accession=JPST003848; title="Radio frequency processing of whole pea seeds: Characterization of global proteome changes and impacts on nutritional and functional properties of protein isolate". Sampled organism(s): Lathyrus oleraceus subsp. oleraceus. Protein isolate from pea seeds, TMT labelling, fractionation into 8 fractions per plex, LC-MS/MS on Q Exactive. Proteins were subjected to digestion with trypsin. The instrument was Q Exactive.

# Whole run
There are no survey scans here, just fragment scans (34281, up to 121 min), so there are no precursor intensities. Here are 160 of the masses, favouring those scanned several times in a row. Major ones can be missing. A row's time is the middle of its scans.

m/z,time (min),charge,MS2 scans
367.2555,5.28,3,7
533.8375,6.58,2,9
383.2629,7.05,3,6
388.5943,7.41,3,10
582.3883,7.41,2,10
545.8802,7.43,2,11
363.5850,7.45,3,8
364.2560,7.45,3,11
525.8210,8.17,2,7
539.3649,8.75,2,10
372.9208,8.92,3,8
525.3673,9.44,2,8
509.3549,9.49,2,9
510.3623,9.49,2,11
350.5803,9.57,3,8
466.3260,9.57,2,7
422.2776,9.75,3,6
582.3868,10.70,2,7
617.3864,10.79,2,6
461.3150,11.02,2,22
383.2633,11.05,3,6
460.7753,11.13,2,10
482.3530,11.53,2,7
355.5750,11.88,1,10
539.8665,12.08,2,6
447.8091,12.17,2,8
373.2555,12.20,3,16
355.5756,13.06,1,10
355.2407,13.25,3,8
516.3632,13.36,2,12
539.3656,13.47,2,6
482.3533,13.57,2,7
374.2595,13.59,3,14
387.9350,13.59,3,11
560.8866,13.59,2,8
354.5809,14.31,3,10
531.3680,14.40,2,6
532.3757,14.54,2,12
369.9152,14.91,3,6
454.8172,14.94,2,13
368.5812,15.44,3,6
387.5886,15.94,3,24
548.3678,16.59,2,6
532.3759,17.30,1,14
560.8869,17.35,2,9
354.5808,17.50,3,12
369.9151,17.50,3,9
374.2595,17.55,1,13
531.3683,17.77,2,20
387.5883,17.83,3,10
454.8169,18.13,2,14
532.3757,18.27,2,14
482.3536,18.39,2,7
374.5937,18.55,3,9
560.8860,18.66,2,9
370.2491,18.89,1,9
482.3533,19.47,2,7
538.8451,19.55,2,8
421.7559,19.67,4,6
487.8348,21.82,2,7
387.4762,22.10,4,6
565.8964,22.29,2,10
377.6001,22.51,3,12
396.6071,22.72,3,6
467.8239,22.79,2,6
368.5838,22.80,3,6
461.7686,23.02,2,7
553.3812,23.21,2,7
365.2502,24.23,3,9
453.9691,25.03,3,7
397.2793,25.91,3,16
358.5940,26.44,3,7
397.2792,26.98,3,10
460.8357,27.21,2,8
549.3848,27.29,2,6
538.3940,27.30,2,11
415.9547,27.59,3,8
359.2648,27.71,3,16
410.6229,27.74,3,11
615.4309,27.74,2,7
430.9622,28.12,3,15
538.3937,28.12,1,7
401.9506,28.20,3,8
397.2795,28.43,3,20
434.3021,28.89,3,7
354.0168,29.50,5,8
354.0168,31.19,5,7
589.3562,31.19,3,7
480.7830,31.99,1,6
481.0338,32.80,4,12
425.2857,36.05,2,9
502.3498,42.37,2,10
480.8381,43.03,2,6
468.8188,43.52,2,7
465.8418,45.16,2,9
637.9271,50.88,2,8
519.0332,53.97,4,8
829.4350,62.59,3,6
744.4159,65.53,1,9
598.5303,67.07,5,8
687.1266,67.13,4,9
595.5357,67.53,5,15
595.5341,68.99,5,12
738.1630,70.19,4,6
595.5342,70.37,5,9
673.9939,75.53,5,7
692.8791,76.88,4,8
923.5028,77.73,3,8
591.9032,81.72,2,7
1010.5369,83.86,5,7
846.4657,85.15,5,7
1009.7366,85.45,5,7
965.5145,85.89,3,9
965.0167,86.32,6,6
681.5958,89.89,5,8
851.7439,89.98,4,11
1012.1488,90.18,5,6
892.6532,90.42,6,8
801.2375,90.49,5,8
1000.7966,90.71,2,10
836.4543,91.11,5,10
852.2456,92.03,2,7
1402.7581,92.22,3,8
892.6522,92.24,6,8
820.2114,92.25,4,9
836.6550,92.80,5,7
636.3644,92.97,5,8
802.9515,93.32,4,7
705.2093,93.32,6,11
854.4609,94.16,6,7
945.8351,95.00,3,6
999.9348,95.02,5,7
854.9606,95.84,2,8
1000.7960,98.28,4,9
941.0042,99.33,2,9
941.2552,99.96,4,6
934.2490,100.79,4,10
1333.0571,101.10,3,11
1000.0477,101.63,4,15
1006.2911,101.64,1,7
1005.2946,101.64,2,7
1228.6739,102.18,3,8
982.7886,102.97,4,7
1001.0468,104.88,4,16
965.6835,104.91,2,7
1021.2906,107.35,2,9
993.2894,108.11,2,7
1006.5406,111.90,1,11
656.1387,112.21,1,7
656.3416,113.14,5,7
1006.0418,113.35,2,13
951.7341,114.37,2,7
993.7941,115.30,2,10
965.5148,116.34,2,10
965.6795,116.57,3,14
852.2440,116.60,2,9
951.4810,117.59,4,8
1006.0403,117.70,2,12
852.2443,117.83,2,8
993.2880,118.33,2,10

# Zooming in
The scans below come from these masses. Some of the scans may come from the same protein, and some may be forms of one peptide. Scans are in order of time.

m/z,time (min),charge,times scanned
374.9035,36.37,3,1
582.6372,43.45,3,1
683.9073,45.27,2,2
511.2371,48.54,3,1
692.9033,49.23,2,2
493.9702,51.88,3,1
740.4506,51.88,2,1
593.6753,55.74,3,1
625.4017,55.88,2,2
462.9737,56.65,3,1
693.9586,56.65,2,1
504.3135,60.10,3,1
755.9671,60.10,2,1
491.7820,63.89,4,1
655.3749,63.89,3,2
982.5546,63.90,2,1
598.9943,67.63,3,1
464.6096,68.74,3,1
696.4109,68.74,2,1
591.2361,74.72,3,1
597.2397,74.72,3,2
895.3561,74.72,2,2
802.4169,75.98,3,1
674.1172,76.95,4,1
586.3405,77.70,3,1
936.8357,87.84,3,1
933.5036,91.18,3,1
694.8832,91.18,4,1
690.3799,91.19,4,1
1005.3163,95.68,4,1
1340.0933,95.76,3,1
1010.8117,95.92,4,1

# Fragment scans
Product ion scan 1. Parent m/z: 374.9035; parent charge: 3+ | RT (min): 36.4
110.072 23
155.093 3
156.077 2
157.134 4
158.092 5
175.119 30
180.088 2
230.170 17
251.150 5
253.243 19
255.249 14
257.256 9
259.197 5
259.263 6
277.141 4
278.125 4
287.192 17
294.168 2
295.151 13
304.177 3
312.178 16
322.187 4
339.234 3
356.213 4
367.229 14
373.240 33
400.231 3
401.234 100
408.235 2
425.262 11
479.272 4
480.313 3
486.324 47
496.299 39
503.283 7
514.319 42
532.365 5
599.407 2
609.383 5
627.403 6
Fragment annotation:
m/z 175.119: y1
m/z 312.178: y2
m/z 425.262: y3
m/z 496.299: y4
m/z 609.383: y5
m/z 287.192: b1
m/z 401.234: b2
m/z 514.319: b3
m/z 627.403: b4
m/z 158.092: y1-NH3
m/z 294.168: y2-H2O
m/z 295.151: y2-NH3
m/z 408.235: y3-NH3
m/z 479.272: y4-NH3
m/z 259.197: a1
m/z 373.240: a2
m/z 486.324: a3
m/z 599.407: a4
m/z 251.150: LH internal
m/z 322.187: ALH internal
m/z 110.072: immonium H
m/z 230.170: intact tag
Leading candidate: (tmt)-GNLLALHR
Match confidence: 99%
From: PCI domain-containing protein (KIW84_050394, A0A9D5A9A8)

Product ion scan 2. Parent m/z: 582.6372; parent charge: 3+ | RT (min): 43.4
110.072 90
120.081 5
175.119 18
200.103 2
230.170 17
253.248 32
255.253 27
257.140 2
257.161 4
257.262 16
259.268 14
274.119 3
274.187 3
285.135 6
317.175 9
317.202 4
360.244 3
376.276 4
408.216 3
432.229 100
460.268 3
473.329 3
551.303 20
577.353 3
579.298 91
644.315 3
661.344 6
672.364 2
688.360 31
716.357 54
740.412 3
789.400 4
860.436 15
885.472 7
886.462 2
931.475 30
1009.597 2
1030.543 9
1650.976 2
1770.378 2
Fragment annotation:
m/z 175.119: y1
m/z 274.187: y2
m/z 460.268: y3
m/z 661.344: y5
m/z 789.400: y6
m/z 860.436: y7
m/z 931.475: y8
m/z 1030.543: y9
m/z 317.202: b1
m/z 432.229: b2
m/z 579.298: b3
m/z 716.357: b4
m/z 408.216: b5 2+
m/z 886.462: b6
m/z 257.161: y2-NH3
m/z 644.315: y5-NH3
m/z 551.303: a3
m/z 688.360: a4
m/z 200.103: AQ internal
m/z 257.140: FH-CO internal
m/z 274.119: SW internal
m/z 285.135: FH internal
m/z 110.072: immonium H
m/z 120.081: immonium F
m/z 230.170: intact tag
Leading candidate: (tmt)-SDFHVAAQNSWVR
Match confidence: 99%
From: Triose-phosphate isomerase (KIW84_057850, A0A9D5ANH2)

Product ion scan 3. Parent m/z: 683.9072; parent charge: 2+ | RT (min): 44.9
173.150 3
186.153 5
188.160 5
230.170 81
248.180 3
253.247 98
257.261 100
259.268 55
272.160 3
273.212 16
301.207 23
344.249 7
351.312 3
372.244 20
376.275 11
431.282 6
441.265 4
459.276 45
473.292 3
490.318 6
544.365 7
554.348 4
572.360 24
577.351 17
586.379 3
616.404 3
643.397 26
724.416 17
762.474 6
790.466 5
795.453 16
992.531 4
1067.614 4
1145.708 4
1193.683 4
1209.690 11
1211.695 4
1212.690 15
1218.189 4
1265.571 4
Fragment annotation:
m/z 376.275: y1
m/z 490.318: y2
m/z 577.351: y3
m/z 724.416: y4
m/z 795.453: y5
m/z 301.207: b1
m/z 372.244: b2
m/z 459.276: b3
m/z 572.360: b4
m/z 643.397: b5
m/z 790.466: b6
m/z 473.292: y2-NH3
m/z 441.265: b3-H2O
m/z 554.348: b4-H2O
m/z 273.212: a1
m/z 344.249: a2
m/z 431.282: a3
m/z 544.365: a4
m/z 762.474: a6
m/z 272.160: ASI internal
m/z 230.170: intact tag
Leading candidate: (tmt)-AASIAFSNK(tmt)
Match confidence: 99%
From: ATP-dependent (S)-NAD(P)H-hydrate dehydratase (KIW84_014939, A0A9D5H090)

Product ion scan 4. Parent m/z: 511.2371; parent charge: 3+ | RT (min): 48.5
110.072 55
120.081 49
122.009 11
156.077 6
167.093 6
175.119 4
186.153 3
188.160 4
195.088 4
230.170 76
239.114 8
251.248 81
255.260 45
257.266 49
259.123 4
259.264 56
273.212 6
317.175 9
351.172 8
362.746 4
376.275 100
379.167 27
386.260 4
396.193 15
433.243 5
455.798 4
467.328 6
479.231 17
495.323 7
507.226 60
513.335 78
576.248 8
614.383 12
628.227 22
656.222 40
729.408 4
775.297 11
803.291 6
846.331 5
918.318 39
Fragment annotation:
m/z 376.275: y1
m/z 513.335: y2
m/z 614.383: y3
m/z 729.408: y4
m/z 379.167: b1
m/z 507.226: b2
m/z 656.222: b3
m/z 803.291: b4
m/z 918.318: b5
m/z 495.323: y2-H2O
m/z 351.172: a1
m/z 479.231: a2
m/z 628.227: a3
m/z 775.297: a4
m/z 239.114: TH internal
m/z 110.072: immonium H
m/z 120.081: immonium F
m/z 230.170: intact tag
Leading candidate: [+229.1629]-C[+45.9877]QC[+45.9877]FDTHK[+229.1629]
Match confidence: 90%
From: Seed trypsin/chymotrypsin inhibitor TI5-72 (TI572, Q41066) (or a close relative)

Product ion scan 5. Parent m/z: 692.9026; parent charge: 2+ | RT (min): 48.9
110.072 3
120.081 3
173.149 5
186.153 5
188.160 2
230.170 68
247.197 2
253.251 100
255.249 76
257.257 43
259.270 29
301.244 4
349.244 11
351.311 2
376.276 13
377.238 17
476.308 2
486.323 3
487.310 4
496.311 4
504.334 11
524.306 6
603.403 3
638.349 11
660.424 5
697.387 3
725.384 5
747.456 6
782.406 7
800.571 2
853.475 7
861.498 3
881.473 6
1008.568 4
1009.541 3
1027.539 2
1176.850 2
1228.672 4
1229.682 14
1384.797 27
Fragment annotation:
m/z 376.276: y1
m/z 504.334: y2
m/z 603.403: y3
m/z 660.424: y4
m/z 747.456: y5
m/z 861.498: y6
m/z 1008.568: y7
m/z 377.238: b1
m/z 524.306: b2
m/z 638.349: b3
m/z 725.384: b4
m/z 782.406: b5
m/z 881.473: b6
m/z 486.323: y2-H2O
m/z 487.310: y2-NH3
m/z 349.244: a1
m/z 496.311: a2
m/z 697.387: a4
m/z 853.475: a6
m/z 1384.797: parent
m/z 120.081: immonium F
m/z 230.170: intact tag
Leading candidate: (tmt)-FFNSGVQK(tmt)
Match confidence: 99%
From: Dolichyl-diphosphooligosaccharide--protein glycosyltransferase 48 kDa subunit (KIW84_074332, A0A9D4VS27)

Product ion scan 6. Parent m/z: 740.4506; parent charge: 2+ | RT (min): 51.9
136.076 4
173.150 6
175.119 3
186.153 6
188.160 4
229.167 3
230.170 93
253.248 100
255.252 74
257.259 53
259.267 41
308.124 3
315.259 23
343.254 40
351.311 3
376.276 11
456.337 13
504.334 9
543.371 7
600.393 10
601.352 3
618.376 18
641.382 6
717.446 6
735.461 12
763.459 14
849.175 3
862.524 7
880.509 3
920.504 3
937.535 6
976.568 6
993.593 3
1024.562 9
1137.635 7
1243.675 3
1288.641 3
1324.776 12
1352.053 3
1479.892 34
Fragment annotation:
m/z 376.276: y1
m/z 504.334: y2
m/z 618.376: y3
m/z 717.446: y4
m/z 880.509: y5
m/z 937.535: y6
m/z 1024.562: y7
m/z 343.254: b1
m/z 456.337: b2
m/z 543.371: b3
m/z 600.393: b4
m/z 763.459: b5
m/z 862.524: b6
m/z 976.568: b7
m/z 601.352: y3-NH3
m/z 920.504: y6-NH3
m/z 315.259: a1
m/z 735.461: a5
m/z 1479.892: parent
m/z 308.124: SGY internal
m/z 136.076: immonium Y
m/z 230.170: intact tag
Leading candidate: (tmt)-LLSGYVNQK(tmt)
Match confidence: 99%
From: Calreticulin (KIW84_075632, A0A9D4VVH6)

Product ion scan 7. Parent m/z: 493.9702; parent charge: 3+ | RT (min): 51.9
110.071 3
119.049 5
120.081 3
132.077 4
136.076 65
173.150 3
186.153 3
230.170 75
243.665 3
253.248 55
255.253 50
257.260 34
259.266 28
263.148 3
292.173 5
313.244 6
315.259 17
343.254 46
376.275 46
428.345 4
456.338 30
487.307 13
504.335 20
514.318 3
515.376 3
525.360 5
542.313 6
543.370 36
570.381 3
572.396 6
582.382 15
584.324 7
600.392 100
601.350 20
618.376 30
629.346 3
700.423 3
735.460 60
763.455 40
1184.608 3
Same neutral mass as scan 6, in a different charge state and at about the same time. Recurring here: scan 6's b1, b2, b3, b4, b5, y1, y2 and y3.
Fragment annotation:
m/z 376.275: y1
m/z 504.335: y2
m/z 618.376: y3
m/z 343.254: b1
m/z 456.338: b2
m/z 543.370: b3
m/z 600.392: b4
m/z 763.455: b5
m/z 487.307: y2-NH3
m/z 601.350: y3-NH3
m/z 700.423: y4-NH3
m/z 525.360: b3-H2O
m/z 582.382: b4-H2O
m/z 315.259: a1
m/z 428.345: a2
m/z 515.376: a3
m/z 572.396: a4
m/z 735.460: a5
m/z 136.076: immonium Y
m/z 230.170: intact tag
Leading candidate: (tmt)-LLSGYVNQK(tmt)
Match confidence: 99%
From: Calreticulin (KIW84_075632, A0A9D4VVH6)

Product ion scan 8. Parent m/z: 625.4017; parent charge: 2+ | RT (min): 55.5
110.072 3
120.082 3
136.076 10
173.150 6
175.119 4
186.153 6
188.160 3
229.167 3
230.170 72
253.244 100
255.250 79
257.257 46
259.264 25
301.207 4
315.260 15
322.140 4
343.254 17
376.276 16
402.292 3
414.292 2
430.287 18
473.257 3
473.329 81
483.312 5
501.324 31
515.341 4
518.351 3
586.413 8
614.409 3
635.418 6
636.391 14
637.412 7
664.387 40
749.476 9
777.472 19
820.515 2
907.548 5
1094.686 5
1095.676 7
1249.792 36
Fragment annotation:
m/z 376.276: y1
m/z 473.329: y2
m/z 586.413: y3
m/z 749.476: y4
m/z 820.515: y5
m/z 907.548: y6
m/z 343.254: b1
m/z 430.287: b2
m/z 501.324: b3
m/z 664.387: b4
m/z 777.472: b5
m/z 483.312: b3-H2O
m/z 315.260: a1
m/z 402.292: a2
m/z 636.391: a4
m/z 1249.792: parent
m/z 322.140: SAY internal
m/z 136.076: immonium Y
m/z 230.170: intact tag
Leading candidate: (tmt)-LSAYLPK(tmt)
Match confidence: 99%
From: PCI domain-containing protein (KIW84_050394, A0A9D5A9A8)

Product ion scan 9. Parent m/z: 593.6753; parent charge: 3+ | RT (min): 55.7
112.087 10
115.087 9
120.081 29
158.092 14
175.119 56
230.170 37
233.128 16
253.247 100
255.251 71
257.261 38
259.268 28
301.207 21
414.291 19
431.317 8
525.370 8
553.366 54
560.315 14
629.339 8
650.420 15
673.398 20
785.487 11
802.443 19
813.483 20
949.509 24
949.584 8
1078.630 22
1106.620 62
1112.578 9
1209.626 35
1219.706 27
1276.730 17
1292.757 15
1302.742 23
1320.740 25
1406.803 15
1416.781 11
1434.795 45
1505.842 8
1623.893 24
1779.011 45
Fragment annotation:
m/z 175.119: y1
m/z 560.315: y5
m/z 673.398: y6
m/z 802.443: y7
m/z 949.509: y8
m/z 1112.578: y9
m/z 1209.626: y10
m/z 301.207: b1
m/z 414.291: b2
m/z 1106.620: b7
m/z 1219.706: b8
m/z 1320.740: b9
m/z 1434.795: b10
m/z 1505.842: b11
m/z 158.092: y1-NH3
m/z 553.366: b3-NH3
m/z 650.420: b4-NH3
m/z 813.483: b5-NH3
m/z 1302.742: b9-H2O
m/z 1416.781: b10-H2O
m/z 1078.630: a7
m/z 1292.757: a9
m/z 1406.803: a10
m/z 1779.011: parent
m/z 112.087: immonium R-NH3
m/z 120.081: immonium F
m/z 230.170: intact tag
Leading candidate: (tmt)-ALRPYFELTNAVR
Match confidence: 99%
From: PCI domain-containing protein (KIW84_050394, A0A9D5A9A8)

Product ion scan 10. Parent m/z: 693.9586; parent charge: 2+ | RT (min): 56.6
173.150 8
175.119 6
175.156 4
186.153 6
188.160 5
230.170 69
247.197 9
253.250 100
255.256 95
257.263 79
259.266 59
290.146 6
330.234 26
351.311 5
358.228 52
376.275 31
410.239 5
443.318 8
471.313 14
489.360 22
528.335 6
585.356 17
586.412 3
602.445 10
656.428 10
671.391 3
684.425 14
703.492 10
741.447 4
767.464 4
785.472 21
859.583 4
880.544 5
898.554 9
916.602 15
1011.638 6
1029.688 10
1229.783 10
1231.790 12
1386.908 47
Fragment annotation:
m/z 376.275: y1
m/z 489.360: y2
m/z 602.445: y3
m/z 703.492: y4
m/z 859.583: y6
m/z 916.602: y7
m/z 1029.688: y8
m/z 358.228: b1
m/z 471.313: b2
m/z 528.335: b3
m/z 585.356: b4
m/z 684.425: b5
m/z 785.472: b6
m/z 898.554: b7
m/z 1011.638: b8
m/z 767.464: b6-H2O
m/z 880.544: b7-H2O
m/z 330.234: a1
m/z 443.318: a2
m/z 656.428: a5
m/z 1386.908: parent
m/z 230.170: intact tag
Leading candidate: (tmt)-QIGGVTILK(tmt)
Match confidence: 99%
From: ATP-dependent (S)-NAD(P)H-hydrate dehydratase (KIW84_014939, A0A9D5H090)

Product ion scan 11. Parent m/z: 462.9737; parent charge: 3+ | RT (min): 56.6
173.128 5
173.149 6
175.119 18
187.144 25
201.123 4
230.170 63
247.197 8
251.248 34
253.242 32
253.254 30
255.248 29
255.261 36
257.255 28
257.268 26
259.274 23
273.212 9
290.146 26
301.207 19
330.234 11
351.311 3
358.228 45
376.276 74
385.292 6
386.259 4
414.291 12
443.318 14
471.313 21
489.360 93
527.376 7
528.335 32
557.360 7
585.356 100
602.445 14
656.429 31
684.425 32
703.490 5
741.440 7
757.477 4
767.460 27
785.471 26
The same neutral mass as scan 10, at another charge and at about the same time. Recurring here: scan 10's b3, b4, b5, b6, y1, y2, y3 and y4.
Fragment annotation:
m/z 376.276: y1
m/z 489.360: y2
m/z 602.445: y3
m/z 703.490: y4
m/z 358.228: b1
m/z 471.313: b2
m/z 528.335: b3
m/z 585.356: b4
m/z 684.425: b5
m/z 785.471: b6
m/z 767.460: b6-H2O
m/z 330.234: a1
m/z 443.318: a2
m/z 557.360: a4
m/z 656.429: a5
m/z 757.477: a6
m/z 173.128: VT-CO internal
m/z 201.123: VT internal
m/z 230.170: intact tag
Leading candidate: (tmt)-QIGGVTILK(tmt)
Match confidence: 99%
From: ATP-dependent (S)-NAD(P)H-hydrate dehydratase (KIW84_014939, A0A9D5H090)

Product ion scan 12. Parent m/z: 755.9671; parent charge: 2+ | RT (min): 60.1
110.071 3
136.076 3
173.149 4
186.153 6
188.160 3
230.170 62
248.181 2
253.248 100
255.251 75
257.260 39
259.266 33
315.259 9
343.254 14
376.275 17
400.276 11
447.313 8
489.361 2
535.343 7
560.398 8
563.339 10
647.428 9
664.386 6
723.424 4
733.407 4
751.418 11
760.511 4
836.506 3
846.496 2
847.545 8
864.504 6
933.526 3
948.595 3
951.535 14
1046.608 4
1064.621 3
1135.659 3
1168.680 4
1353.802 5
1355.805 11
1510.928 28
Fragment annotation:
m/z 376.275: y1
m/z 447.313: y2
m/z 560.398: y3
m/z 647.428: y4
m/z 760.511: y5
m/z 847.545: y6
m/z 948.595: y7
m/z 1168.680: y9
m/z 343.254: b1
m/z 400.276: b2
m/z 563.339: b3
m/z 664.386: b4
m/z 751.418: b5
m/z 864.504: b6
m/z 951.535: b7
m/z 1064.621: b8
m/z 1135.659: b9
m/z 733.407: b5-H2O
m/z 846.496: b6-H2O
m/z 933.526: b7-H2O
m/z 1046.608: b8-H2O
m/z 315.259: a1
m/z 535.343: a3
m/z 723.424: a5
m/z 836.506: a6
m/z 1510.928: parent
m/z 136.076: immonium Y
m/z 230.170: intact tag
Leading candidate: (tmt)-LGYTSLSLAK(tmt)
Match confidence: 99%
From: Dolichyl-diphosphooligosaccharide--protein glycosyltransferase 48 kDa subunit (KIW84_074332, A0A9D4VS27)

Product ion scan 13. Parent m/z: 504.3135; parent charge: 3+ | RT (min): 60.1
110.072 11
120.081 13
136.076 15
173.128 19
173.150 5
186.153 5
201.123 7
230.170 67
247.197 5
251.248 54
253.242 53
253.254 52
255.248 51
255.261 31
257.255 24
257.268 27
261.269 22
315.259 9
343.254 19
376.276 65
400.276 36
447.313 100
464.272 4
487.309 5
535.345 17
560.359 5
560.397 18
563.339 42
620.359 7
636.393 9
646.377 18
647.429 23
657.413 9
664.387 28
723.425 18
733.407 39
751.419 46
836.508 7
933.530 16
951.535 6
The same neutral mass as scan 12, in a different charge state and at about the same time. Recurring here: that scan's b3, b4, b5, b7, y1, y2, y3 and y4.
Fragment annotation:
m/z 376.276: y1
m/z 447.313: y2
m/z 560.397: y3
m/z 647.429: y4
m/z 343.254: b1
m/z 400.276: b2
m/z 563.339: b3
m/z 664.387: b4
m/z 751.419: b5
m/z 951.535: b7
m/z 646.377: b4-H2O
m/z 733.407: b5-H2O
m/z 933.530: b7-H2O
m/z 315.259: a1
m/z 535.345: a3
m/z 636.393: a4
m/z 723.425: a5
m/z 173.128: SL-CO internal
m/z 201.123: SL internal
m/z 136.076: immonium Y
m/z 230.170: intact tag
Leading candidate: (tmt)-LGYTSLSLAK(tmt)
Match confidence: 99%
From: Dolichyl-diphosphooligosaccharide--protein glycosyltransferase 48 kDa subunit (KIW84_074332, A0A9D4VS27)

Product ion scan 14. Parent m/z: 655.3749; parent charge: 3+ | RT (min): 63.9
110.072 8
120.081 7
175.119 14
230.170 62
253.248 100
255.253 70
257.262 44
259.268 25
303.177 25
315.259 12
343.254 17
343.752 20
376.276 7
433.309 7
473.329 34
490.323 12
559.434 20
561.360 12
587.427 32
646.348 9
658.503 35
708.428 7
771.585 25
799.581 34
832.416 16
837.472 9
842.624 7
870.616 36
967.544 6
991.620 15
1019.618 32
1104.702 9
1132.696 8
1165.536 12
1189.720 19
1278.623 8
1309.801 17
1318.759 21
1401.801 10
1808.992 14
Fragment annotation:
m/z 175.119: y1
m/z 303.177: y2
m/z 646.348: y5
m/z 832.416: y7
m/z 1165.536: y10
m/z 1278.623: y11
m/z 587.427: b1
m/z 343.752: b2 2+
m/z 799.581: b3
m/z 870.616: b4
m/z 1019.618: b5
m/z 1132.696: b6
m/z 1189.720: b7
m/z 1318.759: b8
m/z 1401.801: b9-H2O
m/z 559.434: a1
m/z 658.503: a2
m/z 771.585: a3
m/z 842.624: a4
m/z 991.620: a5
m/z 1104.702: a6
m/z 230.170: intact tag
Leading candidate: [+229.1629]-K[+229.1629]VIAC[+45.9877]IGETLEQR
Match confidence: 90%
From: Triose-phosphate isomerase (KIW84_057850, A0A9D5ANH2)
Probably co-isolated: (tmt)-IFAFEPK(tmt)/2 at m/z 655.40, with y1 376.276, y2 473.329, b2 490.323, b3 561.360, b4 708.428, b5 837.472, y6 967.544

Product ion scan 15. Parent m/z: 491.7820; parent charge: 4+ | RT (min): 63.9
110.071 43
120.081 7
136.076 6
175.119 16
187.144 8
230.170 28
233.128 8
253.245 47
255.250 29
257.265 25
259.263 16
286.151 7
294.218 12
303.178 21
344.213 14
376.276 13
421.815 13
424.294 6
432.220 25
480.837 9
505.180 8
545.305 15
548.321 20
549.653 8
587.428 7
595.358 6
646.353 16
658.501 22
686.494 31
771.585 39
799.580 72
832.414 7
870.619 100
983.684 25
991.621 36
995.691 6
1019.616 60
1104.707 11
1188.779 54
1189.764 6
The same neutral mass as scan 14, at another charge and at about the same time. Recurring here: that scan's b1, b3, b4, b5, y1, y2, y5 and y7.
Fragment annotation:
m/z 175.119: y1
m/z 303.178: y2
m/z 432.220: y3
m/z 545.305: y4
m/z 646.353: y5
m/z 832.414: y7
m/z 587.428: b1
m/z 294.218: b1 2+
m/z 686.494: b2
m/z 799.580: b3
m/z 870.619: b4
m/z 1019.616: b5
m/z 286.151: y2-NH3
m/z 658.501: a2
m/z 771.585: a3
m/z 991.621: a5
m/z 230.170: intact tag
Leading candidate: [+229.1629]-K[+229.1629]VIAC[+45.9877]IGETLEQR
Match confidence: 90%
From: Triose-phosphate isomerase (KIW84_057850, A0A9D5ANH2)

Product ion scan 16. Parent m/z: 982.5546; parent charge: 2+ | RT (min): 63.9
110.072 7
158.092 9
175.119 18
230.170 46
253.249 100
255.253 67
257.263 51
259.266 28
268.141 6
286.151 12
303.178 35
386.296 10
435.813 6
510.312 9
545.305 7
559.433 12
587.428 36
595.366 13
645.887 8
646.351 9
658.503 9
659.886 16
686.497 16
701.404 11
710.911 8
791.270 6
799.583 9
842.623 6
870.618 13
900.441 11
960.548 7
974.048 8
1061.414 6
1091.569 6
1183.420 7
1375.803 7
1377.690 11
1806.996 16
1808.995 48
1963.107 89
The same neutral mass as scan 15, at another charge and at about the same time. Shared peaks include that scan's b1, b2, b3, b4, y1, y2, y4 and y5.
Fragment annotation:
m/z 175.119: y1
m/z 303.178: y2
m/z 545.305: y4
m/z 646.351: y5
m/z 1377.690: y12
m/z 587.428: b1
m/z 686.497: b2
m/z 799.583: b3
m/z 870.618: b4
m/z 595.366: b7 2+
m/z 659.886: b8 2+
m/z 158.092: y1-NH3
m/z 286.151: y2-NH3
m/z 701.404: b9-H2O 2+
m/z 559.433: a1
m/z 658.503: a2
m/z 842.623: a4
m/z 974.048: parent-NH3 2+
m/z 230.170: intact tag
Leading candidate: [+229.1629]-K[+229.1629]VIAC[+45.9877]IGETLEQR
Match confidence: 90%
From: Triose-phosphate isomerase (KIW84_057850, A0A9D5ANH2)

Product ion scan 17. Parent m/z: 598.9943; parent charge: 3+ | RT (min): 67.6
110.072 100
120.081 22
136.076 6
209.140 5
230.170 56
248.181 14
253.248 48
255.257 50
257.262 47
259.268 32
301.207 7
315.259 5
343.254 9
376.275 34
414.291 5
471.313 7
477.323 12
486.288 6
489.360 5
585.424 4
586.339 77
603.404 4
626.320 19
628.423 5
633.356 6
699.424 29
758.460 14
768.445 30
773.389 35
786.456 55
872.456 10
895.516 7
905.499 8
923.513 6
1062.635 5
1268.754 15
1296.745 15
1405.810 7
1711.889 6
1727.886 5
Fragment annotation:
m/z 376.275: y1
m/z 477.323: y2
m/z 626.320: y3
m/z 773.389: y4
m/z 872.456: y5
m/z 343.254: b1
m/z 471.313: b3
m/z 586.339: b4
m/z 699.424: b5
m/z 786.456: b6
m/z 923.513: b7
m/z 768.445: b6-H2O
m/z 905.499: b7-H2O
m/z 315.259: a1
m/z 758.460: a6
m/z 895.516: a7
m/z 110.072: immonium H
m/z 120.081: immonium F
m/z 230.170: intact tag
Leading candidate: [+229.1629]-IGADLSHVFC[+45.9877]TK[+229.1629]
Match confidence: 90%
From: ATP-dependent (S)-NAD(P)H-hydrate dehydratase (KIW84_014939, A0A9D5H090)

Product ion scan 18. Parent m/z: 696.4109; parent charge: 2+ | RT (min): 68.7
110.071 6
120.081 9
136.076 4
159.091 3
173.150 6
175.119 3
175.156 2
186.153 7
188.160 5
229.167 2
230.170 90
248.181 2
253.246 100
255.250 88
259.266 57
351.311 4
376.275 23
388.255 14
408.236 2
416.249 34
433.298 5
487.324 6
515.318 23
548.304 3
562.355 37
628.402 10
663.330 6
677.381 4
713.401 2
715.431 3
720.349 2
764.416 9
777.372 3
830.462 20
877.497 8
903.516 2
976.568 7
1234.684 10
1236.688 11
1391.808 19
Fragment annotation:
m/z 376.275: y1
m/z 562.355: y2
m/z 677.381: y3
m/z 764.416: y4
m/z 877.497: y5
m/z 976.568: y6
m/z 416.249: b1
m/z 515.318: b2
m/z 628.402: b3
m/z 715.431: b4
m/z 830.462: b5
m/z 388.255: a1
m/z 487.324: a2
m/z 1391.808: parent
m/z 159.091: immonium W
m/z 230.170: intact tag
Leading candidate: (tmt)-WVLSDWK(tmt)
Match confidence: 99%
From: Calreticulin (KIW84_075632, A0A9D4VVH6)

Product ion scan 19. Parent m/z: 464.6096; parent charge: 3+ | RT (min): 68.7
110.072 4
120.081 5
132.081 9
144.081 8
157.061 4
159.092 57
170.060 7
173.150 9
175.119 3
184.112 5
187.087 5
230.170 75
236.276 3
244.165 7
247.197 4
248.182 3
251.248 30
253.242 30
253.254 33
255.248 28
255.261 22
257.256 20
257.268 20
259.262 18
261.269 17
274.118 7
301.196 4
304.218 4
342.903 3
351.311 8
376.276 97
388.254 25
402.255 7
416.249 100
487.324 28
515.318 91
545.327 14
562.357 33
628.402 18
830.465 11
The same neutral mass as scan 18, in a different charge state and at about the same time. Shared peaks include that scan's b1, b2, b3, b5, y1 and y2.
Fragment annotation:
m/z 376.276: y1
m/z 562.357: y2
m/z 416.249: b1
m/z 515.318: b2
m/z 628.402: b3
m/z 830.465: b5
m/z 545.327: y2-NH3
m/z 388.254: a1
m/z 487.324: a2
m/z 159.092: immonium W
m/z 230.170: intact tag
Leading candidate: (tmt)-WVLSDWK(tmt)
Match confidence: 95%
From: Calreticulin (KIW84_075632, A0A9D4VVH6)

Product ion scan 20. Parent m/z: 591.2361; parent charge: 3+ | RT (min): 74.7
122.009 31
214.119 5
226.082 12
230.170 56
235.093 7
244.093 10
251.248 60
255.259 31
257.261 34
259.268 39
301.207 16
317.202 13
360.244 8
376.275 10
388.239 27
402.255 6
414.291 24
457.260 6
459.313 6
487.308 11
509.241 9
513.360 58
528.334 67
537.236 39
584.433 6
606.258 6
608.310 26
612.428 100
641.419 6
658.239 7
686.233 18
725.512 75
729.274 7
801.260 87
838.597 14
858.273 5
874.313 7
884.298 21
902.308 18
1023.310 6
Fragment annotation:
m/z 376.275: y1
m/z 459.313: y2
m/z 608.310: y3
m/z 317.202: b1
m/z 388.239: b2
m/z 537.236: b3
m/z 686.233: b4
m/z 801.260: b5
m/z 902.308: b6
m/z 884.298: b6-H2O
m/z 360.244: a2
m/z 509.241: a3
m/z 658.239: a4
m/z 874.313: a6
m/z 230.170: intact tag
Leading candidate: [+229.1629]-SAC[+45.9877]C[+45.9877]DTC[+45.9877]LC[+45.9877]T[-18.0106]K[+229.1629]
Match confidence: 40%
From: Seed trypsin/chymotrypsin inhibitor TI5-72 (TI572, Q41066) (or a close relative), if the peptide is right

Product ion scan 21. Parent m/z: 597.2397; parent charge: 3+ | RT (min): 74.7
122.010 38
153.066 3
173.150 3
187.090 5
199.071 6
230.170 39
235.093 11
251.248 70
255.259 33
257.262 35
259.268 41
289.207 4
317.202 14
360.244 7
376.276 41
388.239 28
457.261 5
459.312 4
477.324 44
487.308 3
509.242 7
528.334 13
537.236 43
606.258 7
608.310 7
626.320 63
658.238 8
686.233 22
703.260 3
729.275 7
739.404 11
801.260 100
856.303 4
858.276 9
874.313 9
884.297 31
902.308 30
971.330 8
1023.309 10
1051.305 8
Fragment annotation:
m/z 376.276: y1
m/z 477.324: y2
m/z 626.320: y3
m/z 739.404: y4
m/z 317.202: b1
m/z 388.239: b2
m/z 537.236: b3
m/z 686.233: b4
m/z 801.260: b5
m/z 902.308: b6
m/z 1051.305: b7
m/z 459.312: y2-H2O
m/z 608.310: y3-H2O
m/z 884.297: b6-H2O
m/z 289.207: a1
m/z 360.244: a2
m/z 509.242: a3
m/z 658.238: a4
m/z 874.313: a6
m/z 1023.309: a7
m/z 230.170: intact tag
Leading candidate: [+229.1629]-SAC[+45.9877]C[+45.9877]DTC[+45.9877]LC[+45.9877]TK[+229.1629]
Match confidence: 90%
From: Seed trypsin/chymotrypsin inhibitor TI5-72 (TI572, Q41066) (or a close relative)

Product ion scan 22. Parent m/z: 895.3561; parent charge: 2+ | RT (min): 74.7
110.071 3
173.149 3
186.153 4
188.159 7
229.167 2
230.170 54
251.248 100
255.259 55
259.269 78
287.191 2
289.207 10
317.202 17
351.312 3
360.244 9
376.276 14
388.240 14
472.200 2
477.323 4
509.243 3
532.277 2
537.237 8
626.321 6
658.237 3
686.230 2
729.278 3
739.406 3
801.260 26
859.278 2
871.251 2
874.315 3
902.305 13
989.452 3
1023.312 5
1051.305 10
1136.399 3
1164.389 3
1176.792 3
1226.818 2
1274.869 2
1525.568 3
The same neutral mass as scan 21, at another charge and at about the same time. The peaks in common include scan 21's b4, b5, b6, b7, y1, y2, y3 and y4.
Fragment annotation:
m/z 376.276: y1
m/z 477.323: y2
m/z 626.321: y3
m/z 739.406: y4
m/z 989.452: y6
m/z 317.202: b1
m/z 388.240: b2
m/z 537.237: b3
m/z 686.230: b4
m/z 801.260: b5
m/z 902.305: b6
m/z 1051.305: b7
m/z 1164.389: b8
m/z 289.207: a1
m/z 360.244: a2
m/z 509.243: a3
m/z 658.237: a4
m/z 874.315: a6
m/z 1023.312: a7
m/z 1136.399: a8
m/z 230.170: intact tag
Leading candidate: [+229.1629]-SAC[+45.9877]C[+45.9877]DTC[+45.9877]LC[+45.9877]TK[+229.1629]
Match confidence: 90%
From: Seed trypsin/chymotrypsin inhibitor TI5-72 (TI572, Q41066) (or a close relative)

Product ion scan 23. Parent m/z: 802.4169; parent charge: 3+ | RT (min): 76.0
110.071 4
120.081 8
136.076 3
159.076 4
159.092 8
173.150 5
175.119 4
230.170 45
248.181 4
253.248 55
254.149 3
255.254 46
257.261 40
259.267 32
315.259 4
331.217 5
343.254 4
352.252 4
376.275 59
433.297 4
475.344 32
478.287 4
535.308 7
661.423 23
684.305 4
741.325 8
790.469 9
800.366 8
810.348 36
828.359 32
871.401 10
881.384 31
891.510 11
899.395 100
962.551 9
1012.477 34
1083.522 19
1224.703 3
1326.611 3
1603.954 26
Fragment annotation:
m/z 376.275: y1
m/z 475.344: y2
m/z 661.423: y3
m/z 790.469: y4
m/z 891.510: y5
m/z 962.551: y6
m/z 331.217: b1
m/z 478.287: b2
m/z 535.308: b3
m/z 684.305: b4
m/z 741.325: b5
m/z 828.359: b6
m/z 899.395: b7
m/z 1012.477: b8
m/z 1083.522: b9
m/z 810.348: b6-H2O
m/z 881.384: b7-H2O
m/z 1326.611: b12-H2O
m/z 800.366: a6
m/z 871.401: a7
m/z 159.076: SA internal
m/z 120.081: immonium F
m/z 159.092: immonium W
m/z 230.170: intact tag
Leading candidate: [+229.1629]-TFGC[+45.9877]GSAIASSSVATEWVK[+229.1629]
Match confidence: 90%
From: Iron-sulfur cluster assembly protein (KIW84_053367, A0A9D4WST7)

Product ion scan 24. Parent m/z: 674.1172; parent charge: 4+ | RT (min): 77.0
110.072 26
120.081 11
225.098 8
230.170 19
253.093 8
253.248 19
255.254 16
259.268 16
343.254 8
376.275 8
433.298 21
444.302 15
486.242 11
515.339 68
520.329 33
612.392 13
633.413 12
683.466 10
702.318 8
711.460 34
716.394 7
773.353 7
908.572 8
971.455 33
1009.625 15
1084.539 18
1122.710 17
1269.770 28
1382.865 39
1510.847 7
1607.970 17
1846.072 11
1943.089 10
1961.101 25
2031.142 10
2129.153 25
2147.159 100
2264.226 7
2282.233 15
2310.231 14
Fragment annotation:
m/z 486.242: y4
m/z 702.318: y6
m/z 773.353: y7
m/z 971.455: y9
m/z 1084.539: y10
m/z 343.254: b1
m/z 444.302: b2
m/z 515.339: b3
m/z 612.392: b4
m/z 711.460: b5
m/z 1510.847: b12
m/z 683.466: a5
m/z 110.072: immonium H
m/z 120.081: immonium F
m/z 230.170: intact tag
Leading candidate: (tmt)-LTAPVLSSFIDHVLPTASESHSR
Match confidence: 99%
From: a variant or close relative of PCI domain-containing protein (KIW84_050394, A0A9D5A9A8)

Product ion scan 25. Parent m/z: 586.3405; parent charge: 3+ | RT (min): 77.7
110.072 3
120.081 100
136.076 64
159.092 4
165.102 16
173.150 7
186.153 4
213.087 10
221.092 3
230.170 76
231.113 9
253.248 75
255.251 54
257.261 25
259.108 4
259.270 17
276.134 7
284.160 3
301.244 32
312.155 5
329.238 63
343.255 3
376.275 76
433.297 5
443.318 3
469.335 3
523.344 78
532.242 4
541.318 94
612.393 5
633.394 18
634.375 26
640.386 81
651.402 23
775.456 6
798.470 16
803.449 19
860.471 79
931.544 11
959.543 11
Fragment annotation:
m/z 376.275: y1
m/z 523.344: y2
m/z 651.402: y3
m/z 798.470: y4
m/z 329.238: b1
m/z 541.318: b3
m/z 640.386: b4
m/z 803.449: b5
m/z 860.471: b6
m/z 959.543: b7
m/z 633.394: y3-H2O
m/z 634.375: y3-NH3
m/z 301.244: a1
m/z 612.393: a4
m/z 775.456: a5
m/z 931.544: a7
m/z 213.087: PD internal
m/z 221.092: YG internal
m/z 276.134: FQ internal
m/z 312.155: PDV internal
m/z 532.242: PDVYG internal
m/z 120.081: immonium F
m/z 136.076: immonium Y
m/z 230.170: intact tag
Leading candidate: (tmt)-VPDVYGVFQFK(tmt)
Match confidence: 99%
From: Dolichyl-diphosphooligosaccharide--protein glycosyltransferase 48 kDa subunit (KIW84_074332, A0A9D4VS27)

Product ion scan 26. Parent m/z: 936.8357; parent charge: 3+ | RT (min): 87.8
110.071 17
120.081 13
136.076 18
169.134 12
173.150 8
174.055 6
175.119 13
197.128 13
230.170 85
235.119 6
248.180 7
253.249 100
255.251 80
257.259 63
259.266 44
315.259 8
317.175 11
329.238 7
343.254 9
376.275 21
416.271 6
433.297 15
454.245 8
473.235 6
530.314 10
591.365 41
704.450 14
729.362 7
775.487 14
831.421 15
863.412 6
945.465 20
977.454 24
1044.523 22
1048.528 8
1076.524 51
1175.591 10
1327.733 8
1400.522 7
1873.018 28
Fragment annotation:
m/z 376.275: y1
m/z 433.297: y2
m/z 591.365: y4
m/z 704.450: y5
m/z 775.487: y6
m/z 329.238: b1
m/z 416.271: b2
m/z 530.314: b3
m/z 863.412: b5
m/z 977.454: b6
m/z 1076.524: b7
m/z 1175.591: b8
m/z 1048.528: a7
m/z 454.245: PVWA internal
m/z 136.076: immonium Y
m/z 230.170: intact tag
Leading candidate: (tmt)-VSNW(diox)DNVVLAYEPVWAIGTGK(tmt)
Match confidence: 35%
Lower-ranked matches: (tmt)-VSNWDNVVLAYEPVW(diox)AIGTGK(tmt), 25%
From: Triose-phosphate isomerase (KIW84_057850, A0A9D5ANH2), if the peptide is right

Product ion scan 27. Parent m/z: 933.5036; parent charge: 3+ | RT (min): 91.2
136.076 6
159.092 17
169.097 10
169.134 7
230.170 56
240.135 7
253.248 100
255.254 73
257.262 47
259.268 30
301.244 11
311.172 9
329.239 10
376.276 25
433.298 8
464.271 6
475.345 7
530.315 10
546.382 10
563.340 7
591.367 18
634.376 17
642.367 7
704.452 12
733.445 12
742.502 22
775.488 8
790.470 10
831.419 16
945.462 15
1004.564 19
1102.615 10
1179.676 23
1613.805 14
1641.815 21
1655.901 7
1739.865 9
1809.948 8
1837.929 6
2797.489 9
Fragment annotation: -
Leading candidate: no reliable match

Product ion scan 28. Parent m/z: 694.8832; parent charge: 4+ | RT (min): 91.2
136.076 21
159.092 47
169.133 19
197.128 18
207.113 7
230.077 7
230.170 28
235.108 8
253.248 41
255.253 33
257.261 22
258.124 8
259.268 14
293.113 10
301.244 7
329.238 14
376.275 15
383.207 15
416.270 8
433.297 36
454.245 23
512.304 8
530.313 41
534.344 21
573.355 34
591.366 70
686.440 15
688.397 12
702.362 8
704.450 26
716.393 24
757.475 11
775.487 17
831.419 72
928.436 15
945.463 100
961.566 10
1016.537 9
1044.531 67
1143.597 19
Fragment annotation:
m/z 376.275: y1
m/z 433.297: y2
m/z 534.344: y3
m/z 591.366: y4
m/z 704.450: y5
m/z 775.487: y6
m/z 961.566: y7
m/z 329.238: b1
m/z 416.270: b2
m/z 530.313: b3
m/z 716.393: b4
m/z 831.419: b5
m/z 945.463: b6
m/z 1044.531: b7
m/z 1143.597: b8
m/z 573.355: y4-H2O
m/z 686.440: y5-H2O
m/z 757.475: y6-H2O
m/z 512.304: b3-H2O
m/z 928.436: b6-NH3
m/z 301.244: a1
m/z 688.397: a4
m/z 1016.537: a7
m/z 169.133: PV-CO internal
m/z 197.128: PV internal
m/z 207.113: AY-CO internal
m/z 230.077: DN internal
m/z 235.108: AY internal
m/z 258.124: WA internal
m/z 293.113: YE internal
m/z 383.207: PVW internal
m/z 454.245: PVWA internal
m/z 136.076: immonium Y
m/z 159.092: immonium W
m/z 230.170: intact tag
Leading candidate: (tmt)-VSNWDNVVLAYEPVWAIGTGK(tmt)
Match confidence: 99%
From: Triose-phosphate isomerase (KIW84_057850, A0A9D5ANH2)

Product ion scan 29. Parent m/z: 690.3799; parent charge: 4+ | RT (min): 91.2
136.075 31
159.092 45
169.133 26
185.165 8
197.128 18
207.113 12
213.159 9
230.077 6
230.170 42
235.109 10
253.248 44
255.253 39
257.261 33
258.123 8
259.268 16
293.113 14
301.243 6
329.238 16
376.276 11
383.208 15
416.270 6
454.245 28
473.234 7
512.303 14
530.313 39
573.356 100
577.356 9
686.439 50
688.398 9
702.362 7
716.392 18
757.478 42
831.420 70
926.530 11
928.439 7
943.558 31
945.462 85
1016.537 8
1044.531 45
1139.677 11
Against scan 28, this peptide measures about 18.01 Da lighter. Shared peaks include that scan's b1, b2, b3, b4, b5, b6, b7 and y1. Moved by the same mass: scan 28's y4 to 573.356, y5 to 686.439, y6 to 757.478, y7 to 943.558.
Fragment annotation:
m/z 376.276: y1
m/z 573.356: y4
m/z 686.439: y5
m/z 757.478: y6
m/z 943.558: y7
m/z 1139.677: y9
m/z 329.238: b1
m/z 416.270: b2
m/z 530.313: b3
m/z 716.392: b4
m/z 831.420: b5
m/z 945.462: b6
m/z 1044.531: b7
m/z 926.530: y7-NH3
m/z 512.303: b3-H2O
m/z 928.439: b6-NH3
m/z 301.243: a1
m/z 688.398: a4
m/z 1016.537: a7
m/z 169.133: PV-CO internal
m/z 185.165: VL-CO internal
m/z 197.128: PV internal
m/z 207.113: AY-CO internal
m/z 213.159: VL internal
m/z 230.077: DN internal
m/z 235.109: AY internal
m/z 258.123: WA internal
m/z 293.113: YE internal
m/z 383.208: PVW internal
m/z 454.245: PVWA internal
m/z 136.075: immonium Y
m/z 159.092: immonium W
m/z 230.170: intact tag
Leading candidate: (tmt)-VSNWDNVVLAYEPVWAIGT(-h2o)GK(tmt)
Match confidence: 85%
From: Triose-phosphate isomerase (KIW84_057850, A0A9D5ANH2)

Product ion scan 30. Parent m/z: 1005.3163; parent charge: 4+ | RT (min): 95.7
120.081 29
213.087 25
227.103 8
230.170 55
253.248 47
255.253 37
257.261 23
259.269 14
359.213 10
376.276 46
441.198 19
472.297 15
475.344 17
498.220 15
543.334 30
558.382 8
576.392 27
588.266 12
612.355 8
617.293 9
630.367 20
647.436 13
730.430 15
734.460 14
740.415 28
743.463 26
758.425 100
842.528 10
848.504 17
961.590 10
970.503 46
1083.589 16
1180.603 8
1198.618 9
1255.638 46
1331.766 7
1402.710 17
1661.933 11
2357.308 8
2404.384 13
Fragment annotation:
m/z 376.276: y1
m/z 475.344: y2
m/z 576.392: y3
m/z 734.460: y5
m/z 848.504: y6
m/z 961.590: y7
m/z 1661.933: y13
m/z 2404.384: y19
m/z 359.213: b1
m/z 472.297: b2
m/z 543.334: b3
m/z 630.367: b4
m/z 758.425: b5
m/z 970.503: b7
m/z 1083.589: b8
m/z 1198.618: b9
m/z 1255.638: b10
m/z 1402.710: b11
m/z 2357.308: b19
m/z 558.382: y3-H2O
m/z 612.355: b4-H2O
m/z 740.415: b5-H2O
m/z 1180.603: b9-H2O
m/z 730.430: a5
m/z 213.087: PD internal
m/z 227.103: PE internal
m/z 441.198: PDID internal
m/z 498.220: PDIDG internal
m/z 588.266: PEFVD internal
m/z 120.081: immonium F
m/z 230.170: intact tag
Leading candidate: (tmt)-ELASQPDIDGFLVGGASLK(tmt)PEFVDIINSATVK(tmt)
Match confidence: 99%
From: Triose-phosphate isomerase (KIW84_057850, A0A9D5ANH2)

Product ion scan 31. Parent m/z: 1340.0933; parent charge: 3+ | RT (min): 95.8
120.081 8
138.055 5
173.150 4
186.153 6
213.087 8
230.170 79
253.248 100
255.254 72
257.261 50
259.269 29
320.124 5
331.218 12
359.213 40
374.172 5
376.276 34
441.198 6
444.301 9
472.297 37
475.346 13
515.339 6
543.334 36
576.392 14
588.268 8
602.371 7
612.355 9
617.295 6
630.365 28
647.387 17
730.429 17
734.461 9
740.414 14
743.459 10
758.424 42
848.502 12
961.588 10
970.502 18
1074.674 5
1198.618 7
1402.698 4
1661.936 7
The same neutral mass as scan 30, at another charge and at about the same time. Shared peaks include scan 30's b11, y1, y2, y3, y5, y6, y7 and y13.
Fragment annotation:
m/z 376.276: y1
m/z 475.346: y2
m/z 576.392: y3
m/z 734.461: y5
m/z 848.502: y6
m/z 961.588: y7
m/z 1074.674: y8
m/z 1661.936: y13
m/z 359.213: b1
m/z 472.297: b2
m/z 543.334: b3
m/z 630.365: b4
m/z 758.424: b5
m/z 970.502: b7
m/z 1198.618: b9
m/z 1402.698: b11
m/z 612.355: b4-H2O
m/z 740.414: b5-H2O
m/z 331.218: a1
m/z 444.301: a2
m/z 515.339: a3
m/z 602.371: a4
m/z 730.429: a5
m/z 213.087: PD internal
m/z 320.124: DGF internal
m/z 374.172: PEF internal
m/z 441.198: PDID internal
m/z 588.268: PEFVD internal
m/z 120.081: immonium F
m/z 230.170: intact tag
Leading candidate: (tmt)-ELASQPDIDGFLVGGASLK(tmt)PEFVDIINSATVK(tmt)
Match confidence: 90%
From: Triose-phosphate isomerase (KIW84_057850, A0A9D5ANH2)

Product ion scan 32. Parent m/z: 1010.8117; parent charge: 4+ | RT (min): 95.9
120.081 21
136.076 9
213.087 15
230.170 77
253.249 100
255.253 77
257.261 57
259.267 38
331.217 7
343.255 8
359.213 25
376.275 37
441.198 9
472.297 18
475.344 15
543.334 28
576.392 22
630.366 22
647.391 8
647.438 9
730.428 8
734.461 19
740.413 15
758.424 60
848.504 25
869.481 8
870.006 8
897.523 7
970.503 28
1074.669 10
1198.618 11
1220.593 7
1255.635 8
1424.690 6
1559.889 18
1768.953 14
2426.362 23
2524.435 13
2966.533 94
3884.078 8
Fragment annotation:
m/z 376.275: y1
m/z 475.344: y2
m/z 576.392: y3
m/z 734.461: y5
m/z 848.504: y6
m/z 1074.669: y8
m/z 359.213: b1
m/z 472.297: b2
m/z 543.334: b3
m/z 630.366: b4
m/z 758.424: b5
m/z 970.503: b7
m/z 1220.593: b9
m/z 1424.690: b11
m/z 2966.533: b24
m/z 740.413: b5-H2O
m/z 331.217: a1
m/z 730.428: a5
m/z 213.087: PD internal
m/z 120.081: immonium F
m/z 230.170: intact tag
Leading candidate: (tmt)-ELASQPDIDGFLVGGASLK(tmt)PEFVDIINSATVK(tmt) with a sodium ion in place of a proton (+21.982 Da) (unlocalised)
Match confidence: 40%
From: Triose-phosphate isomerase (KIW84_057850, A0A9D5ANH2), if the peptide is right

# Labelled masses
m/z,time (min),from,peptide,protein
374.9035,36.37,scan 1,(tmt)-GNLLALHR,PCI domain-containing protein (A0A9D5A9A8)
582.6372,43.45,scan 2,(tmt)-SDFHVAAQNSWVR,Triose-phosphate isomerase (A0A9D5ANH2)
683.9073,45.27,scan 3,(tmt)-AASIAFSNK(tmt),ATP-dependent (S)-NAD(P)H-hydrate dehydratase (A0A9D5H090)
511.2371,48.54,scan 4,[+229.1629]-C[+45.9877]QC[+45.9877]FDTHK[+229.1629],TI572 (or a close relative)
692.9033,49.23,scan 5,(tmt)-FFNSGVQK(tmt),Dolichyl-diphosphooligosaccharide--protein glycosyltransferase 48 kDa subunit (A0A9D4VS27)
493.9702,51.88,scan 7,(tmt)-LLSGYVNQK(tmt),Calreticulin (A0A9D4VVH6)
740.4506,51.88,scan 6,(tmt)-LLSGYVNQK(tmt),Calreticulin (A0A9D4VVH6)
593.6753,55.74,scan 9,(tmt)-ALRPYFELTNAVR,PCI domain-containing protein (A0A9D5A9A8)
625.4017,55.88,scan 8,(tmt)-LSAYLPK(tmt),PCI domain-containing protein (A0A9D5A9A8)
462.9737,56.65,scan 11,(tmt)-QIGGVTILK(tmt),ATP-dependent (S)-NAD(P)H-hydrate dehydratase (A0A9D5H090)
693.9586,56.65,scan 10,(tmt)-QIGGVTILK(tmt),ATP-dependent (S)-NAD(P)H-hydrate dehydratase (A0A9D5H090)
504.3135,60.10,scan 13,(tmt)-LGYTSLSLAK(tmt),Dolichyl-diphosphooligosaccharide--protein glycosyltransferase 48 kDa subunit (A0A9D4VS27)
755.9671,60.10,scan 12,(tmt)-LGYTSLSLAK(tmt),Dolichyl-diphosphooligosaccharide--protein glycosyltransferase 48 kDa subunit (A0A9D4VS27)
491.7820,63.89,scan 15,[+229.1629]-K[+229.1629]VIAC[+45.9877]IGETLEQR,Triose-phosphate isomerase (A0A9D5ANH2)
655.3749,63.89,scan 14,[+229.1629]-K[+229.1629]VIAC[+45.9877]IGETLEQR,Triose-phosphate isomerase (A0A9D5ANH2)
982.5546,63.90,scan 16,[+229.1629]-K[+229.1629]VIAC[+45.9877]IGETLEQR,Triose-phosphate isomerase (A0A9D5ANH2)
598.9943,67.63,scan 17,[+229.1629]-IGADLSHVFC[+45.9877]TK[+229.1629],ATP-dependent (S)-NAD(P)H-hydrate dehydratase (A0A9D5H090)
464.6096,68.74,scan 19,(tmt)-WVLSDWK(tmt),Calreticulin (A0A9D4VVH6)
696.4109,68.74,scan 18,(tmt)-WVLSDWK(tmt),Calreticulin (A0A9D4VVH6)
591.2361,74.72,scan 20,[+229.1629]-SAC[+45.9877]C[+45.9877]DTC[+45.9877]LC[+45.9877]T[-18.0106]K[+229.1629] (only a guess),"TI572 (or a close relative), if the peptide is right"
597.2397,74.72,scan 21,[+229.1629]-SAC[+45.9877]C[+45.9877]DTC[+45.9877]LC[+45.9877]TK[+229.1629],TI572 (or a close relative)
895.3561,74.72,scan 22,[+229.1629]-SAC[+45.9877]C[+45.9877]DTC[+45.9877]LC[+45.9877]TK[+229.1629],TI572 (or a close relative)
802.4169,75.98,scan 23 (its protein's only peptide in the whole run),[+229.1629]-TFGC[+45.9877]GSAIASSSVATEWVK[+229.1629],Iron-sulfur cluster assembly protein (A0A9D4WST7) (rests on one peptide)
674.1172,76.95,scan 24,(tmt)-LTAPVLSSFIDHVLPTASESHSR,a variant or close relative of PCI domain-containing protein (A0A9D5A9A8)
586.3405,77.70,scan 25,(tmt)-VPDVYGVFQFK(tmt),Dolichyl-diphosphooligosaccharide--protein glycosyltransferase 48 kDa subunit (A0A9D4VS27)
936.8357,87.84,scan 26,(tmt)-VSNW(diox)DNVVLAYEPVWAIGTGK(tmt) (only a guess),"Triose-phosphate isomerase (A0A9D5ANH2), if the peptide is right"
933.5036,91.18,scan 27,unknown,-
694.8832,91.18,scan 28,(tmt)-VSNWDNVVLAYEPVWAIGTGK(tmt),Triose-phosphate isomerase (A0A9D5ANH2)
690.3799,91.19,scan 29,(tmt)-VSNWDNVVLAYEPVWAIGT(-h2o)GK(tmt),Triose-phosphate isomerase (A0A9D5ANH2)
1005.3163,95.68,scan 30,(tmt)-ELASQPDIDGFLVGGASLK(tmt)PEFVDIINSATVK(tmt),Triose-phosphate isomerase (A0A9D5ANH2)
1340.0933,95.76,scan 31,(tmt)-ELASQPDIDGFLVGGASLK(tmt)PEFVDIINSATVK(tmt),Triose-phosphate isomerase (A0A9D5ANH2)
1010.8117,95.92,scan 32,"(tmt)-ELASQPDIDGFLVGGASLK(tmt)PEFVDIINSATVK(tmt) and a sodium ion in place of a proton (+21.982 Da), position not fixed by the fragments (only a guess)","Triose-phosphate isomerase (A0A9D5ANH2), if the peptide is right"

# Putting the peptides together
- Scans 1, 8, 9 and 24: 4 peptides of PCI domain-containing protein (KIW84_050394, A0A9D5A9A8) or of its close relatives.
- Scans 2, 14, 15, 16, 28, 29, 30 and 31: 4 peptides of Triose-phosphate isomerase (KIW84_057850, A0A9D5ANH2). These scans cover residues 58-70, 123-135, 155-175 and 220-251 of its 252 residues. Scans 26 and 32 may belong here too.
- Scans 3, 10, 11 and 17: 3 peptides of ATP-dependent (S)-NAD(P)H-hydrate dehydratase (KIW84_014939, A0A9D5H090). These scans cover residues 106-117, 256-264 and 340-348 of its 376 residues.
- Scans 4, 21 and 22: 2 peptides of Seed trypsin/chymotrypsin inhibitor TI5-72 (TI572, Q41066). These scans cover residues 48-58 and 90-97 of its 114 residues. Each could also come from a close relative. Scan 20 may belong here too.
- Scans 5, 12, 13 and 25: 3 peptides of Dolichyl-diphosphooligosaccharide--protein glycosyltransferase 48 kDa subunit (KIW84_074332, A0A9D4VS27). These scans cover residues 251-258, 364-374 and 380-389 of its 433 residues.
- Scans 6, 7, 18 and 19: 2 peptides of Calreticulin (KIW84_075632, A0A9D4VVH6). These scans cover residues 39-45 and 116-124 of its 419 residues.